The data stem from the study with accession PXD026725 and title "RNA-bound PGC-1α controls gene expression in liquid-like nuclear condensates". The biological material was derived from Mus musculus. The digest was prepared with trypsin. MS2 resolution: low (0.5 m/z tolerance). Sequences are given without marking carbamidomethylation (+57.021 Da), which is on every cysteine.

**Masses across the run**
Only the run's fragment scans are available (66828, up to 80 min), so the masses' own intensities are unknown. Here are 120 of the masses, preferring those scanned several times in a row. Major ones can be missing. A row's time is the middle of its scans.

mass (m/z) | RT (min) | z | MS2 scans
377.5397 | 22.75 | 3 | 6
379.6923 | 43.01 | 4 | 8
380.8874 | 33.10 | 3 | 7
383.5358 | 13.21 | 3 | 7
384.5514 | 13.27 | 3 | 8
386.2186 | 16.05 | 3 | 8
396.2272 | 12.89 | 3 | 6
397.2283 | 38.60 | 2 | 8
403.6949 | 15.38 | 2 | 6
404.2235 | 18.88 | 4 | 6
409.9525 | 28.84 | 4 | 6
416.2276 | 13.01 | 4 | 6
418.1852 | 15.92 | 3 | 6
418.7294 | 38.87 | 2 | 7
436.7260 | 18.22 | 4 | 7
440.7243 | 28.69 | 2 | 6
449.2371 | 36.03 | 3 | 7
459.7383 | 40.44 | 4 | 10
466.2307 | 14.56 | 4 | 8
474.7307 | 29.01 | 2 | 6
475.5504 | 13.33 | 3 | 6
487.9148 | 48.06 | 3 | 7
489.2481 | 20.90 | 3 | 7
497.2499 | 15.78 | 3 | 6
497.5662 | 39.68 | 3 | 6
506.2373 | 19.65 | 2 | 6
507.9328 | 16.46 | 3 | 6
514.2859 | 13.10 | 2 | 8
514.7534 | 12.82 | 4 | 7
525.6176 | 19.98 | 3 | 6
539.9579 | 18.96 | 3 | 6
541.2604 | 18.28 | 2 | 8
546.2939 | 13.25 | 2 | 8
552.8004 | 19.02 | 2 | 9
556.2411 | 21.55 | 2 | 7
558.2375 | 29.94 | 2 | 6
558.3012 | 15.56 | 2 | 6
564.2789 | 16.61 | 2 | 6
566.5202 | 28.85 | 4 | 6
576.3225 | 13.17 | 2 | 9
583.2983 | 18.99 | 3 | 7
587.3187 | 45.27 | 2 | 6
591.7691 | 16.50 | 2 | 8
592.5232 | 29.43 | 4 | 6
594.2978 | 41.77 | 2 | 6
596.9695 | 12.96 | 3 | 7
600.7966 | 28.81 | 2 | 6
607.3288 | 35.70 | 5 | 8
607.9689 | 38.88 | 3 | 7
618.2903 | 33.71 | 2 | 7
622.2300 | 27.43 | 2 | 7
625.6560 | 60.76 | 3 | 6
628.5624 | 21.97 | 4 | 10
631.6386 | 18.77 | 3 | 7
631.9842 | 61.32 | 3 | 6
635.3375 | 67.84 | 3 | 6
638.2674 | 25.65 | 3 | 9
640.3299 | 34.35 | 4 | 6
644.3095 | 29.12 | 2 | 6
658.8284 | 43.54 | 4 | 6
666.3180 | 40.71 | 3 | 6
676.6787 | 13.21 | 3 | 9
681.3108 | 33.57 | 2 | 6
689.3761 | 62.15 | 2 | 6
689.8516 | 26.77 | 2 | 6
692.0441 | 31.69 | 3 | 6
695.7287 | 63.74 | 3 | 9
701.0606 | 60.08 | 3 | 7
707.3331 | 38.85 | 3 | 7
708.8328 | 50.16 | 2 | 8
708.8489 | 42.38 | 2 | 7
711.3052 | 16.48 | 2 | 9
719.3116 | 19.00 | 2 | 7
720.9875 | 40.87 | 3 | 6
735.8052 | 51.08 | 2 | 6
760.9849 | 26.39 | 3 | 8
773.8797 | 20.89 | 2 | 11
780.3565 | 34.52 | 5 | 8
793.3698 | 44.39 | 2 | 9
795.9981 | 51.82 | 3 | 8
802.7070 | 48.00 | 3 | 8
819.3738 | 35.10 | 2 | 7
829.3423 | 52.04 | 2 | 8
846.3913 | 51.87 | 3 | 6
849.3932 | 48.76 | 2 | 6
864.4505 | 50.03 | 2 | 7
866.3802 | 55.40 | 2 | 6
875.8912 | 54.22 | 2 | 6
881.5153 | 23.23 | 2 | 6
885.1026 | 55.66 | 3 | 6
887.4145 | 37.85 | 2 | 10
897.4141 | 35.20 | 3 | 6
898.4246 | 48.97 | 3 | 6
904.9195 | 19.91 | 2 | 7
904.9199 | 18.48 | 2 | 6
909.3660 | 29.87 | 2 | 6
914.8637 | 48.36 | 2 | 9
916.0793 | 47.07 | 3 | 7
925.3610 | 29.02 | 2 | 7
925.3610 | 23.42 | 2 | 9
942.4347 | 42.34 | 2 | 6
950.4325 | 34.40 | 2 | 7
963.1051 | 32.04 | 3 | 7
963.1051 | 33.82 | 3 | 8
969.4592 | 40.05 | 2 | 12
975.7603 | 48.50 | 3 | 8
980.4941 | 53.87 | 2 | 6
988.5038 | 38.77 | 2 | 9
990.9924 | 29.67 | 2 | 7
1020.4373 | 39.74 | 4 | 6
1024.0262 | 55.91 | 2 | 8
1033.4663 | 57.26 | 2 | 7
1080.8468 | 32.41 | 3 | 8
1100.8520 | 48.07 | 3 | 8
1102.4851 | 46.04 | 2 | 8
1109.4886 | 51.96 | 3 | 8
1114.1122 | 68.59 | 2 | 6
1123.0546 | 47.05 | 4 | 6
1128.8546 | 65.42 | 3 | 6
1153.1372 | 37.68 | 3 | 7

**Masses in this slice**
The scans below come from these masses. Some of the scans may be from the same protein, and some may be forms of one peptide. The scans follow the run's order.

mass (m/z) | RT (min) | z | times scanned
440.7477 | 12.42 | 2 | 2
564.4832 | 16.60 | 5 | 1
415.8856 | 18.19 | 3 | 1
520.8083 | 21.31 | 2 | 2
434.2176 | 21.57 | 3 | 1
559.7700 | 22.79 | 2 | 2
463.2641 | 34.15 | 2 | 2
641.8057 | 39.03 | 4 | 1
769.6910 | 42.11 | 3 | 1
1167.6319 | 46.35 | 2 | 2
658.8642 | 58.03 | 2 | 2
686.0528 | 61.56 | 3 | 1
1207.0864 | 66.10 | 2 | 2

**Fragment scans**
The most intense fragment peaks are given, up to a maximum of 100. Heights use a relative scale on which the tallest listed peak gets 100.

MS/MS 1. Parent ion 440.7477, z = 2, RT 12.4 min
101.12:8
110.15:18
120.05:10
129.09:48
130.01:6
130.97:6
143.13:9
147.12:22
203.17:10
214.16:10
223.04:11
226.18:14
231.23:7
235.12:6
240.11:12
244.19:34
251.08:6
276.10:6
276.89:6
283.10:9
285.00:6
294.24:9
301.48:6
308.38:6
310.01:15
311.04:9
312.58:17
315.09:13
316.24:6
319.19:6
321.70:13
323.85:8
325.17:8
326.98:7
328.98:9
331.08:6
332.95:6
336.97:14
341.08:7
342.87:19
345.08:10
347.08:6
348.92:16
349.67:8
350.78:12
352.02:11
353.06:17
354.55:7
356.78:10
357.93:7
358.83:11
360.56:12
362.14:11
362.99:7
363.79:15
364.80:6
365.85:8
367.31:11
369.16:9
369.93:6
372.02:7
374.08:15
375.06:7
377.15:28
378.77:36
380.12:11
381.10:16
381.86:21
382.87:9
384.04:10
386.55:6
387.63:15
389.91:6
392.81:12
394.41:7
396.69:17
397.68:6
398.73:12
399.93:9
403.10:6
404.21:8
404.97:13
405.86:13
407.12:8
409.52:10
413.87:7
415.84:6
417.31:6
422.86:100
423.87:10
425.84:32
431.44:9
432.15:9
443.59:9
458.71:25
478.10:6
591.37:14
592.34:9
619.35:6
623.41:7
Proposed peptides:
1. SRSTSKSK	50%
2. something unlisted	50%
What each peak is: 129.09 (y1-H2O) | 147.12 (y1) | 226.18 (b2-H2O) | 244.19 (b2) | 331.08 (b3) | 362.14 (y3)

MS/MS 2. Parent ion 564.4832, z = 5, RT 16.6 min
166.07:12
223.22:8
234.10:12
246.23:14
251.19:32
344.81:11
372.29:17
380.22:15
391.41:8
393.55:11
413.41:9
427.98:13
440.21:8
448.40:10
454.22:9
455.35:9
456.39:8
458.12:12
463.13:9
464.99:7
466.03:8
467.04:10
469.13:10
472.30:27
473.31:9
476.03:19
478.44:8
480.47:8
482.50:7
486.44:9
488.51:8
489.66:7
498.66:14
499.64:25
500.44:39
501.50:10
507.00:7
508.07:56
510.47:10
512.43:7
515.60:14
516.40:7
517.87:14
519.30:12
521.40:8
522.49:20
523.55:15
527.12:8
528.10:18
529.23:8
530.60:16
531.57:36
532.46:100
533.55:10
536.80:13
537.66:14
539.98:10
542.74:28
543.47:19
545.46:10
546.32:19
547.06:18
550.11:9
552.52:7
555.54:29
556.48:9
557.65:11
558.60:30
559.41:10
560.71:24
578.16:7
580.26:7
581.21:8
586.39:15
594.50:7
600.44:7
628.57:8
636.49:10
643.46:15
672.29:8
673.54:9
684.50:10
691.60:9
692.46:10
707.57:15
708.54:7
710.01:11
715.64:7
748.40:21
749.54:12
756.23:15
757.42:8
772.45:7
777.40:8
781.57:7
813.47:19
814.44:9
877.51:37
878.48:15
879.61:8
Proposed peptides:
1. (+42.01)-NTLSEGNGTFAIHLLKM(+15.99)LCQSNPSK	55%
2. something unlisted	45%
Protein: Leukocyte elastase inhibitor (Serpinb9, O08797), if the peptide is right
What each peak is: 234.10 (y2) | 440.21 (b4-H2O) | 458.12 (b4) | 532.46 (y5) | 533.55 (y5 M+1) | 777.40 (y13-H2O^2)

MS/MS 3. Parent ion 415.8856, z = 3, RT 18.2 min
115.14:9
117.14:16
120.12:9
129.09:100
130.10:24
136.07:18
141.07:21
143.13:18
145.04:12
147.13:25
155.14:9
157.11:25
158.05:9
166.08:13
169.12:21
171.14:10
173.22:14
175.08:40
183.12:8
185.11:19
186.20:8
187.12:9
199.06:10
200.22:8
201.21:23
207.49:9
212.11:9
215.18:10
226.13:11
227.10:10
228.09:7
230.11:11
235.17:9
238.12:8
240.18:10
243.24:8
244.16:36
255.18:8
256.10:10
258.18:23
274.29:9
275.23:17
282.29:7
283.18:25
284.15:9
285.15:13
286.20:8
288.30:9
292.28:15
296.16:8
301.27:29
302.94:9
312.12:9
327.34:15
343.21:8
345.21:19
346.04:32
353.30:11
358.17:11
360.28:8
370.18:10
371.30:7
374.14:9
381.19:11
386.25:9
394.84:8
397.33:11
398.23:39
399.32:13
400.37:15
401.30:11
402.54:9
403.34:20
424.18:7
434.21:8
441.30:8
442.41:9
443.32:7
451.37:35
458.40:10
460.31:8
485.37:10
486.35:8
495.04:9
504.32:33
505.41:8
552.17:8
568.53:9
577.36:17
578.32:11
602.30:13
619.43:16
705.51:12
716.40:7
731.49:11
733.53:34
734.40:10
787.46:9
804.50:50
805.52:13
Proposed peptides:
1. SGLSPANDTGAKK	99%
Protein: Glycylpeptide N-tetradecanoyltransferase 1 (Nmt1, O70310)
What each peak is: 117.14 (a2) | 129.09 (y1-H2O) | 145.04 (b2) | 147.13 (y1) | 240.18 (b3-H2O) | 258.18 (b3) | 275.23 (y2) | 345.21 (b4) | 403.34 (y4) | 424.18 (b5-H2O) | 451.37 (y9^2) | 495.04 (y10^2) | 504.32 (y5) | 505.41 (y5 M+1) | 619.43 (y6) | 716.40 (y7-NH3) | 733.53 (y7) | 734.40 (y7 M+1) | 804.50 (y8) | 805.52 (y8 M+1)

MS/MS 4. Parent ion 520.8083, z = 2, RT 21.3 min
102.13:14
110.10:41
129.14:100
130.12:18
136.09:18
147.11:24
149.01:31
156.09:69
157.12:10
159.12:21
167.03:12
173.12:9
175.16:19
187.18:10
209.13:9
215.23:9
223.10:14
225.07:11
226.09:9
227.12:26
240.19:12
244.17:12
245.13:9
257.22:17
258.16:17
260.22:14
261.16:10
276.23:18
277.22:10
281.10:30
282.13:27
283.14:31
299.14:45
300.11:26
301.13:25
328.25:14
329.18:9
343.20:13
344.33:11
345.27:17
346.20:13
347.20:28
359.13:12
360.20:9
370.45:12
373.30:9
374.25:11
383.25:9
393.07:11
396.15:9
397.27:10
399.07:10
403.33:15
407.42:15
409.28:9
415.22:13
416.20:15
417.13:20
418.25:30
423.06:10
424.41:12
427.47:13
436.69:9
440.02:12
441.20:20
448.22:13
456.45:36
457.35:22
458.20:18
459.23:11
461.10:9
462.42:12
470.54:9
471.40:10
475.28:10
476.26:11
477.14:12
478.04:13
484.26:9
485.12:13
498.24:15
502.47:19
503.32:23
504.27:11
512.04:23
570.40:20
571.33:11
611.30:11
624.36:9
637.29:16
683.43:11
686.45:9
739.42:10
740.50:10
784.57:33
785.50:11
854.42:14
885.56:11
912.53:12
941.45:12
Proposed peptides:
1. KKTIELTAH	99%
Protein: Aquaporin-5 (Aqp5, Q9WTY4)
What each peak is: 110.10 (imm(H)) | 156.09 (y1) | 209.13 (y2-H2O) | 227.12 (y2) | 240.19 (b2-NH3) | 257.22 (b2) | 328.25 (y3) | 441.20 (y4) | 471.40 (b4) | 512.04 (prec-H2O^2) | 570.40 (y5) | 683.43 (y6) | 784.57 (y7) | 785.50 (y7 M+1) | 885.56 (b8) | 912.53 (y8)

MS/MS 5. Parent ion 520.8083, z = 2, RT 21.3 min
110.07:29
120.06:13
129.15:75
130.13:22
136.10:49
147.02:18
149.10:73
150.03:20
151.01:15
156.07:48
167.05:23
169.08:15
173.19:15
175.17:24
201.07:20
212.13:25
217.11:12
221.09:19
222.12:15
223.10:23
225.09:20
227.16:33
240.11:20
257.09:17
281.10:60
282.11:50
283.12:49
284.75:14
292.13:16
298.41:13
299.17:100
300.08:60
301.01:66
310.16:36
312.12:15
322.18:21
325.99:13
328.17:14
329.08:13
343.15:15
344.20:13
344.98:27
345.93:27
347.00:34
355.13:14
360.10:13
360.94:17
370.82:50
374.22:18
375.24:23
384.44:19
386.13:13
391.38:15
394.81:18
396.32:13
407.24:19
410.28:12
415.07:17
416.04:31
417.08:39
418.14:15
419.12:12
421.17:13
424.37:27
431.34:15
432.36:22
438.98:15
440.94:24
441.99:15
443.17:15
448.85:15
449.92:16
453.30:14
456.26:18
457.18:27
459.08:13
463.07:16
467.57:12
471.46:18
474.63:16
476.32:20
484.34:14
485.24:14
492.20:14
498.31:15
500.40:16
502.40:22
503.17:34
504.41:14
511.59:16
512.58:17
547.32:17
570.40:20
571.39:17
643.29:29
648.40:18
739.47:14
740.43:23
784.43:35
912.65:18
The same precursor as scan 4 and at about the same time. The peaks in common include that scan's b2, b4, y1, y2, y3, y5, y7 and y8.
Proposed peptides:
1. KKTIELTAH	98%
Protein: Aquaporin-5 (Aqp5, Q9WTY4)
What each peak is: 110.07 (imm(H)) | 156.07 (y1) | 227.16 (y2) | 240.11 (b2-NH3) | 257.09 (b2) | 328.17 (y3) | 453.30 (b4-H2O) | 471.46 (b4) | 570.40 (y5) | 784.43 (y7) | 912.65 (y8)

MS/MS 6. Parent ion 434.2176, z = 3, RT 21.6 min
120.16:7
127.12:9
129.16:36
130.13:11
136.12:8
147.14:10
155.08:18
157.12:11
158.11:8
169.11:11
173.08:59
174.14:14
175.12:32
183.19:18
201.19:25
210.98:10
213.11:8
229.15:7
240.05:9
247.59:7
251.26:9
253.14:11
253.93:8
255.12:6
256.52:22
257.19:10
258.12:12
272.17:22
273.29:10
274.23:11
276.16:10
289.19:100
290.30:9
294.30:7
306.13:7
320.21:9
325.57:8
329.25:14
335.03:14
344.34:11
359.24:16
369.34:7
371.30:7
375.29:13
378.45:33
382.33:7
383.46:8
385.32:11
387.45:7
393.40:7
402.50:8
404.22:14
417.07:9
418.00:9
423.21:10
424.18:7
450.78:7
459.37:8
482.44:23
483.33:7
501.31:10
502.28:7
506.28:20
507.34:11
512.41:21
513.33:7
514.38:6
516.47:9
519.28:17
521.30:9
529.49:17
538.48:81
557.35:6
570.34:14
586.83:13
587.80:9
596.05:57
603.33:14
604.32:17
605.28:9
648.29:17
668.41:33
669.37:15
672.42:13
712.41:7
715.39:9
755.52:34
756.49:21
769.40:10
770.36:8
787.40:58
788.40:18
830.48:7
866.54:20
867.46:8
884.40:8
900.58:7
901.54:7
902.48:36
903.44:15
Proposed peptides: unknown

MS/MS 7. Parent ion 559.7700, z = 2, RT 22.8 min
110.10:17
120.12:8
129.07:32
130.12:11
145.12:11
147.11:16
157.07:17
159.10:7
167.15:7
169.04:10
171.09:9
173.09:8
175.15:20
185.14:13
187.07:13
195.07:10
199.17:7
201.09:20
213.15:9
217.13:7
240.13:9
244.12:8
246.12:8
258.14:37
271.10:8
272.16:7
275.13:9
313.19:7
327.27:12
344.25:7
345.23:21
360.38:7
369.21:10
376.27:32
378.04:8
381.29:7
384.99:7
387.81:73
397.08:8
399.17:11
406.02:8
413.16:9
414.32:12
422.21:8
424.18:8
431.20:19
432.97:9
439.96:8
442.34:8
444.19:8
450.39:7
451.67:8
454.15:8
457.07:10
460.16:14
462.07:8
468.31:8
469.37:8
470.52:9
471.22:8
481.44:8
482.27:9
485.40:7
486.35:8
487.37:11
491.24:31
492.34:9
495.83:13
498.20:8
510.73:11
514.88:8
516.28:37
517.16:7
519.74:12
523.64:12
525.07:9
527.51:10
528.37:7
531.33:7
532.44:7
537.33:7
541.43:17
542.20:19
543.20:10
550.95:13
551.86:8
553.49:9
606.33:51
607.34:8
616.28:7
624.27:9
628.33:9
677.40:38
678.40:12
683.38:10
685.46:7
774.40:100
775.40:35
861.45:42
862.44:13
Relative to scan 3, this peptide measures about 127.11 Da lighter. Shared peaks include scan 3's b2, b3, b4 and y1. Moved by the same mass, divided by the ion's charge: that scan's y7 to 606.33 (y6 here), y8 to 677.40 (y7 here), y9^2 to 387.81 (y8^2 here), y10^2 to 431.20 (y9^2 here).
Proposed peptides:
1. SGLSPAN(+0.98)DTGAK	98%
Protein: Glycylpeptide N-tetradecanoyltransferase 1 (Nmt1, O70310)
What each peak is: 129.07 (y1-H2O) | 145.12 (b2) | 147.11 (y1) | 240.13 (b3-H2O) | 258.14 (b3) | 275.13 (y3) | 327.27 (b4-H2O) | 345.23 (b4) | 376.27 (y4) | 387.81 (y8^2) | 414.32 (a5) | 424.18 (b5-H2O) | 431.20 (y9^2) | 442.34 (b5) | 491.24 (y5) | 492.34 (y5 M+1) | 516.28 (y11^2) | 550.95 (prec-H2O^2) | 606.33 (y6) | 607.34 (y6 M+1) | 628.33 (b7) | 677.40 (y7) | 678.40 (y7 M+1) | 774.40 (y8) | 775.40 (y8 M+1) | 861.45 (y9) | 862.44 (y9 M+1)

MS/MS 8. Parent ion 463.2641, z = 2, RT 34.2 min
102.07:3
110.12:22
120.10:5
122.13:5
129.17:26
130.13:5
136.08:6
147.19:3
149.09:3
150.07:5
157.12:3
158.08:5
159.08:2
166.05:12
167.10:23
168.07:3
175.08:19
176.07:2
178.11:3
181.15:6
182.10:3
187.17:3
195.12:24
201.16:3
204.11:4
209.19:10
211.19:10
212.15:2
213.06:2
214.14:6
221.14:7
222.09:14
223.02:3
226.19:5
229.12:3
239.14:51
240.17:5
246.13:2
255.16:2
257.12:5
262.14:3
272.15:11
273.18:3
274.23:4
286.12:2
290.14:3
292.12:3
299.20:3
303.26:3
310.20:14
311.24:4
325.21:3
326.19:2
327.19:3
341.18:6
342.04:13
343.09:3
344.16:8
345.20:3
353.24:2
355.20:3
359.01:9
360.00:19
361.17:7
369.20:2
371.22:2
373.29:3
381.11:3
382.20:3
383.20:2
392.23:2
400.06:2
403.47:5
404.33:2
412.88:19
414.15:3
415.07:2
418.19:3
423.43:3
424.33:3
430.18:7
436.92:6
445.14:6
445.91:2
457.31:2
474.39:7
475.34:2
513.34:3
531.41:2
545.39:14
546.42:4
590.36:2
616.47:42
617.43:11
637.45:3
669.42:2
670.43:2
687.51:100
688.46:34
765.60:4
Proposed peptides:
1. THSLKSPR	99%
Protein: Glutamate receptor ionotropic, NMDA 2A (Grin2a, P35436)
What each peak is: 110.12 (imm(H)) | 157.12 (y1-H2O) | 158.08 (y1-NH3) | 175.08 (y1) | 211.19 (a2) | 221.14 (b2-H2O) | 222.09 (b2-NH3) | 239.14 (b2) | 255.16 (y2-NH3) | 272.15 (y2) | 341.18 (y3-H2O) | 344.16 (y6^2) | 412.88 (y7^2) | 669.42 (y6-H2O) | 687.51 (y6) | 688.46 (y6 M+1)

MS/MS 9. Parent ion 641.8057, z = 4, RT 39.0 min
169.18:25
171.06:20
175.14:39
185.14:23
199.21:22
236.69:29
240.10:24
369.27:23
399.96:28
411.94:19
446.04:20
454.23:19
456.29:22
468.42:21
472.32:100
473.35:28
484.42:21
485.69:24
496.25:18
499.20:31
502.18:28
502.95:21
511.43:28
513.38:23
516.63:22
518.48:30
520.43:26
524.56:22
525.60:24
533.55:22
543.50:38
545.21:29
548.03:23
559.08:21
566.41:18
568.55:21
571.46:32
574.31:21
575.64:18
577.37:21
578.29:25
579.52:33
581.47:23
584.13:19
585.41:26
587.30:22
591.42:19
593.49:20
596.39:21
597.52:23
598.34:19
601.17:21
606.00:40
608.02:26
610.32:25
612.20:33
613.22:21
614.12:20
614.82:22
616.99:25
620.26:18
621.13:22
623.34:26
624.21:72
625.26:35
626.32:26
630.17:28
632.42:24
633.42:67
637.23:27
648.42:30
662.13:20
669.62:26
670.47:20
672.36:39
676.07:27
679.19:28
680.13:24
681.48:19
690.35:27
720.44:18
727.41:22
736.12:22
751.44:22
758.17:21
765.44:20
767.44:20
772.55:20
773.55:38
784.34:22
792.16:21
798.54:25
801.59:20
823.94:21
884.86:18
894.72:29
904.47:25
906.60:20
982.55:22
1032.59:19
Proposed peptides:
1. EKGSDMESTQDQPVKMTSLPAER	99%
Protein: Glycylpeptide N-tetradecanoyltransferase 1 (Nmt1, O70310)
What each peak is: 175.14 (y1) | 472.32 (y4) | 473.35 (y4 M+1) | 499.20 (b5-H2O) | 585.41 (y5) | 614.82 (y11^2) | 648.42 (b6) | 672.36 (y6) | 679.19 (y12^2) | 773.55 (y7) | 894.72 (y16^2) | 904.47 (y8) | 1032.59 (y9)

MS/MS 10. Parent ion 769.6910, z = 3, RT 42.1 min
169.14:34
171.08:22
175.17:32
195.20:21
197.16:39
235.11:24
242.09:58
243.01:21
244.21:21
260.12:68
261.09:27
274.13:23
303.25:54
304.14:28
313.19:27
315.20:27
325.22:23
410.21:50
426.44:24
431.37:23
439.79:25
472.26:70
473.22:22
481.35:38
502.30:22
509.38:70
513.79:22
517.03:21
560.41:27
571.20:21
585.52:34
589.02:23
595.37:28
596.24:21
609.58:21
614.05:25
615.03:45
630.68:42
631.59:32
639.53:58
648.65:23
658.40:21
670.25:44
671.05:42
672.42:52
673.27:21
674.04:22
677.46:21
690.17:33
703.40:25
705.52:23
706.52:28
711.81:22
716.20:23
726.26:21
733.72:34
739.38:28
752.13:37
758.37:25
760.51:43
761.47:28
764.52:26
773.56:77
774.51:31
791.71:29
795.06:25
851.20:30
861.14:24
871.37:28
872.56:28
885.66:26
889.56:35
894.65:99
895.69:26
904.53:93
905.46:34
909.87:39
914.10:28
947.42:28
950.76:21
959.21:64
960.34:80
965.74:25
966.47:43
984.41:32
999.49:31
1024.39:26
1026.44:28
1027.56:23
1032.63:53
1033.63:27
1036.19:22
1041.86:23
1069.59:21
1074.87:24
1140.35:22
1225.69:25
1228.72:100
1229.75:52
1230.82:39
Compared with scan 9, this peptide measures about 257.14 Da lighter. Shared peaks include that scan's y4, y5, y6, y7, y8, y9, y11^2 and y16^2.
Proposed peptides:
1. GSDMESTQDQPVKMTSLPAER	99%
Protein: Glycylpeptide N-tetradecanoyltransferase 1 (Nmt1, O70310)
What each peak is: 175.17 (y1) | 242.09 (b3-H2O) | 260.12 (b3) | 472.26 (y4) | 473.22 (y4 M+1) | 517.03 (y9^2) | 585.52 (y5) | 589.02 (b11^2) | 615.03 (y11^2) | 672.42 (y6) | 673.27 (y6 M+1) | 773.56 (y7) | 774.51 (y7 M+1) | 851.20 (y15^2) | 894.65 (y16^2) | 904.53 (y8) | 905.46 (y8 M+1) | 959.21 (y17^2) | 1032.63 (y9) | 1033.63 (y9 M+1) | 1228.72 (y11) | 1229.75 (y11 M+1)

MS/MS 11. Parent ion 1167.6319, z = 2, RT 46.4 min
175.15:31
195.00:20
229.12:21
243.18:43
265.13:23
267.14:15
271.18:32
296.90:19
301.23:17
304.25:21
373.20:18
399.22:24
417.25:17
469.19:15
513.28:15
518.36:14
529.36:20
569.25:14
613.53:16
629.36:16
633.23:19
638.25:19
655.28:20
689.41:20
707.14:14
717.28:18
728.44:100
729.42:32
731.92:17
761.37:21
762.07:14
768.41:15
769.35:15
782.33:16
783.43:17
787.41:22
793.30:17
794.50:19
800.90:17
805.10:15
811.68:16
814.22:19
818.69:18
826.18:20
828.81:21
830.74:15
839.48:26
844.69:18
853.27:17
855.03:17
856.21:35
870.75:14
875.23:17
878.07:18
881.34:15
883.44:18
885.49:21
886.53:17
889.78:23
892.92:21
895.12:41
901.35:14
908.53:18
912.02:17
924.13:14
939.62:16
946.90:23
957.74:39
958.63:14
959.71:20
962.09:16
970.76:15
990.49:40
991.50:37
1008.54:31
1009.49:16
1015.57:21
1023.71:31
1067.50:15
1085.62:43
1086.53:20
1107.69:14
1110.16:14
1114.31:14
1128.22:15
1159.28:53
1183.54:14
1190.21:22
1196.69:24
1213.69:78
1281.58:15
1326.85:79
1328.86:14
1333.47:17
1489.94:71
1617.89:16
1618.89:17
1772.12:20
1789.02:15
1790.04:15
Proposed peptides:
1. GVNQFGNKYIQQTKPLTLER	99%
Protein: Cleavage and polyadenylation specificity factor subunit 5 (Nudt21, Q9CQF3)
What each peak is: 175.15 (y1) | 243.18 (a3) | 271.18 (b3) | 304.25 (y2) | 399.22 (b4) | 417.25 (y3) | 518.36 (y4) | 529.36 (b5-NH3) | 689.41 (a7) | 717.28 (b7) | 728.44 (y6) | 729.42 (y6 M+1) | 895.12 (y15^2) | 939.62 (y8-H2O) | 957.74 (y8) | 958.63 (y8 M+1) | 959.71 (b17^2 or y16-H2O^2) | 990.49 (b9-H2O) | 1008.54 (b9) | 1009.49 (b9 M+1) | 1023.71 (y17-H2O^2) | 1085.62 (y9) | 1086.53 (y9 M+1) | 1196.69 (y10-NH3) | 1213.69 (y10) | 1326.85 (y11) | 1489.94 (y12) | 1617.89 (y13) | 1618.89 (y13 M+1) | 1789.02 (y15) | 1790.04 (y15 M+1)

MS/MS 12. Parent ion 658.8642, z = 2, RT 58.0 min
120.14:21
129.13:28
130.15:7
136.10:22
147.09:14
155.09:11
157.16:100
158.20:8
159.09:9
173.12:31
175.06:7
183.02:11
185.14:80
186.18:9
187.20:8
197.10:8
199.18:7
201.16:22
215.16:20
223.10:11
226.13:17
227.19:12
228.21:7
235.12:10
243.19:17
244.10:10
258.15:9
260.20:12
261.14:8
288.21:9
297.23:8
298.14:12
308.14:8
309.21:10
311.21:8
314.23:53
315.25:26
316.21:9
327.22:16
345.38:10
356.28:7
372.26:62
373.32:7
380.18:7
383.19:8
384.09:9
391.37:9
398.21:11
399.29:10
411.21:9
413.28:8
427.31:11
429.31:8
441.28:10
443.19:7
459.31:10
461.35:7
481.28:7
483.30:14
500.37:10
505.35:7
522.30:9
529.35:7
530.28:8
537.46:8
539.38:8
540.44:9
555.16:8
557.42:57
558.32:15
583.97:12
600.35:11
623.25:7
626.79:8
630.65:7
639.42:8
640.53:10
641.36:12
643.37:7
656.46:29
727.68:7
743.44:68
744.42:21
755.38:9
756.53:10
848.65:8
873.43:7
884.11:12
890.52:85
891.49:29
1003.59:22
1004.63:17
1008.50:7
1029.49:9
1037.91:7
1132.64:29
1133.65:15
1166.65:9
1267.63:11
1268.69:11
Proposed peptides:
1. AIELFSVGQGPAK	99%
Protein: Glycylpeptide N-tetradecanoyltransferase 1 (Nmt1, O70310)
What each peak is: 120.14 (imm(F)) | 129.13 (y1-H2O) | 147.09 (y1) | 157.16 (a2) | 185.14 (b2) | 201.16 (y2-NH3) | 314.23 (b3) | 315.25 (y3) | 372.26 (y4) | 373.32 (y4 M+1) | 427.31 (b4) | 483.30 (y5-NH3) | 500.37 (y5) | 557.42 (y6) | 558.32 (y6 M+1) | 639.42 (y7-NH3) | 643.37 (b6-H2O) | 656.46 (y7) | 743.44 (y8) | 744.42 (y8 M+1) | 873.43 (y9-NH3) | 890.52 (y9) | 891.49 (y9 M+1) | 1003.59 (y10) | 1004.63 (y10 M+1) | 1132.64 (y11) | 1133.65 (y11 M+1)

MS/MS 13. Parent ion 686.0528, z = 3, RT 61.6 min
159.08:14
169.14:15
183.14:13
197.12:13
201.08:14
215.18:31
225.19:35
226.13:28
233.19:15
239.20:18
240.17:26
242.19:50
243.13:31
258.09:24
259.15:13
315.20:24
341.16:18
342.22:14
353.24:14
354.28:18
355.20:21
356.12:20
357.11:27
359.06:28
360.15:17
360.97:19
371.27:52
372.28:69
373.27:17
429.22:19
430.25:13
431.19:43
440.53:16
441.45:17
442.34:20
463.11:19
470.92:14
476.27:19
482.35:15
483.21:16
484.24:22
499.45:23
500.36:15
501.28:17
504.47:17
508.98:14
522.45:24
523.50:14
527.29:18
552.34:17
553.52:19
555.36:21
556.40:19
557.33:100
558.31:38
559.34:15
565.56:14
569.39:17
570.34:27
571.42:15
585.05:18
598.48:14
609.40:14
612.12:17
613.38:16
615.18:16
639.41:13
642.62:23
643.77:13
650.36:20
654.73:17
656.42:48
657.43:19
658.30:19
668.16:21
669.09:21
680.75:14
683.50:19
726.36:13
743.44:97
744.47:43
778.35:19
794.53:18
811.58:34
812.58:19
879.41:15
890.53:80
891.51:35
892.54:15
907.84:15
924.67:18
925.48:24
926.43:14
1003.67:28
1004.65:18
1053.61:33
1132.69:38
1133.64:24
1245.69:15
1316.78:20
Compared with scan 12, this peptide measures about 739.42 Da heavier. Recurring here: that scan's y4, y5, y6, y7, y8, y9, y10 and y11. Moved by the same mass: scan 12's b2 to 924.67 (b8 here), b3 to 1053.61 (b9 here).
Proposed peptides:
1. IQEIQKAIELFSVGQGPAK	99%
Protein: Glycylpeptide N-tetradecanoyltransferase 1 (Nmt1, O70310)
What each peak is: 225.19 (b2-NH3) | 242.19 (b2) | 315.20 (y3) | 353.24 (b3-H2O) | 354.28 (y4-H2O or b3-NH3) | 355.20 (y4-NH3) | 371.27 (b3) | 372.28 (y4) | 373.27 (y4 M+1) | 482.35 (y5-H2O or y14^3) | 484.24 (b4) | 500.36 (y5) | 527.29 (b9^2) | 557.33 (y6) | 558.31 (y6 M+1) | 639.41 (y7-NH3) | 656.42 (y7) | 743.44 (y8) | 744.47 (y8 M+1) | 794.53 (b7-NH3) | 811.58 (b7) | 812.58 (b7 M+1) | 890.53 (y9) | 891.51 (y9 M+1) | 924.67 (b8) | 1003.67 (y10) | 1004.65 (y10 M+1) | 1053.61 (b9) | 1132.69 (y11) | 1133.64 (y11 M+1) | 1245.69 (y12) | 1316.78 (y13)

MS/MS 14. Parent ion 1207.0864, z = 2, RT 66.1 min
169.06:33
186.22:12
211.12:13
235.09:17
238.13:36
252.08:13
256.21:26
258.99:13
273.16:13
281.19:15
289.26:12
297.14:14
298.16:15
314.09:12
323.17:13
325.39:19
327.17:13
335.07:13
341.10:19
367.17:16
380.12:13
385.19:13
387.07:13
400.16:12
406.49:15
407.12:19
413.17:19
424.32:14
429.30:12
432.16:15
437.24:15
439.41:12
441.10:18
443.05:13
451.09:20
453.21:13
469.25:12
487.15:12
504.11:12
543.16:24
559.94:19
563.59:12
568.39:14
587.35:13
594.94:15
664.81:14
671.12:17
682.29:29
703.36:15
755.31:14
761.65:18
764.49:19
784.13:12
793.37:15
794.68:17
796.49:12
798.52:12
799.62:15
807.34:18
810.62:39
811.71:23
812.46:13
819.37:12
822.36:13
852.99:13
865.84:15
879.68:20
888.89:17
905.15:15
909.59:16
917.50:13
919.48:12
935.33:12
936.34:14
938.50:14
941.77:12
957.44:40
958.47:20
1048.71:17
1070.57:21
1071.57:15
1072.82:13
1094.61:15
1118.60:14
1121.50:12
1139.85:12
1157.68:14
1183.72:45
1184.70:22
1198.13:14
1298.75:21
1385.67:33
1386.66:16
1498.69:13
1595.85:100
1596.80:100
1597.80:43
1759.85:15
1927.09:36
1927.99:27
Proposed peptides:
1. SGSPGTPAYPLSDLLFQSYQER	99%
Protein: Coiled-coil domain-containing protein 97 (Ccdc97, Q9DBT3)
What each peak is: 432.16 (y3) | 469.25 (b6-H2O) | 487.15 (b6) | 682.29 (y5) | 793.37 (y6-NH3) | 798.52 (y13^2) | 810.62 (y6) | 811.71 (y6 M+1) | 957.44 (y7) | 958.47 (y7 M+1) | 1070.57 (y8) | 1071.57 (y8 M+1) | 1183.72 (y9) | 1184.70 (y9 M+1) | 1198.13 (prec-H2O^2) | 1298.75 (y10) | 1385.67 (y11) | 1386.66 (y11 M+1) | 1498.69 (y12) | 1595.85 (y13) | 1596.80 (y13 M+1) | 1927.09 (y16) | 1927.99 (y16 M+1)

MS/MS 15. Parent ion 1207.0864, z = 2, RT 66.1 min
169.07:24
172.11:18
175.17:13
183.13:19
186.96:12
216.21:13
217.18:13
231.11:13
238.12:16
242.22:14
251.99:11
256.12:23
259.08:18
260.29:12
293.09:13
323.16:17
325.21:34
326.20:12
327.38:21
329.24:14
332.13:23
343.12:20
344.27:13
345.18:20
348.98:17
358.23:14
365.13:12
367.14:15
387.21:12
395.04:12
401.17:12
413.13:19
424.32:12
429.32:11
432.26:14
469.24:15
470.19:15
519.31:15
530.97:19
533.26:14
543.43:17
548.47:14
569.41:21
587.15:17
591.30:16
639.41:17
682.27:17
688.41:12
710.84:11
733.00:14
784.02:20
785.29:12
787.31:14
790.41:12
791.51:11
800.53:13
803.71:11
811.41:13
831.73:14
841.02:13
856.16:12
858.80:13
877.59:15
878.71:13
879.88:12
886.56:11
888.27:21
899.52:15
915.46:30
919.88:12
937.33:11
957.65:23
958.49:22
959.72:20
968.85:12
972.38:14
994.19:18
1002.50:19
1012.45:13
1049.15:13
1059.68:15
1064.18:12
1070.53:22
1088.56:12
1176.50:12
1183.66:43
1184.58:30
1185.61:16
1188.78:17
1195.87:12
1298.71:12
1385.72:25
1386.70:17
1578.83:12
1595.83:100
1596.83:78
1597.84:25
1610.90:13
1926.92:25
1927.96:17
The same precursor as scan 14 and at about the same time. The peaks in common include that scan's y3, y5, y8, y9, y10, y11, y13 and y16.
Proposed peptides:
1. SGSPGTPAYPLSDLLFQSYQER	99%
Protein: Coiled-coil domain-containing protein 97 (Ccdc97, Q9DBT3)
What each peak is: 175.17 (y1) | 329.24 (b4) | 358.23 (a5) | 432.26 (y3) | 469.24 (b6-H2O) | 682.27 (y5) | 790.41 (a9) | 915.46 (b10) | 1070.53 (y8) | 1183.66 (y9) | 1184.58 (y9 M+1) | 1298.71 (y10) | 1385.72 (y11) | 1386.70 (y11 M+1) | 1578.83 (y13-NH3) | 1595.83 (y13) | 1596.83 (y13 M+1) | 1926.92 (y16) | 1927.96 (y16 M+1)

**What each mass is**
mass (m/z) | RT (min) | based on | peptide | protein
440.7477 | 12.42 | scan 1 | SRSTSKSK (uncertain) | -
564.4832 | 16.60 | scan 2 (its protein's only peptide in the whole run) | (+42.01)-NTLSEGNGTFAIHLLKM(+15.99)LCQSNPSK (uncertain) | Serpinb9, if the peptide is right (rests on one peptide)
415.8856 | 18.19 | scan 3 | SGLSPANDTGAKK | Nmt1
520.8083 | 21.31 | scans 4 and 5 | KKTIELTAH | Aqp5
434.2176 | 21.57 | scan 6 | unassigned | -
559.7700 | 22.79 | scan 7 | SGLSPAN(+0.98)DTGAK | Nmt1
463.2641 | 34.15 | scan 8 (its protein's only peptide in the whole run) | THSLKSPR | Grin2a (rests on one peptide)
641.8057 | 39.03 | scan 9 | EKGSDMESTQDQPVKMTSLPAER | Nmt1
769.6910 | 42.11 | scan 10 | GSDMESTQDQPVKMTSLPAER | Nmt1
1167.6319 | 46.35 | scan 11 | GVNQFGNKYIQQTKPLTLER | Nudt21
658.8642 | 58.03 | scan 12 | AIELFSVGQGPAK | Nmt1
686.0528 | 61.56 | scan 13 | IQEIQKAIELFSVGQGPAK | Nmt1
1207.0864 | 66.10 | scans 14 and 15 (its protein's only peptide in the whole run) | SGSPGTPAYPLSDLLFQSYQER | Ccdc97 (rests on one peptide)

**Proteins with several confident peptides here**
- Scans 3, 7, 9, 10, 12 and 13: 6 peptides of Glycylpeptide N-tetradecanoyltransferase 1 (Nmt1, O70310). These scans cover residues 44-56 and 66-107 of its 496 residues.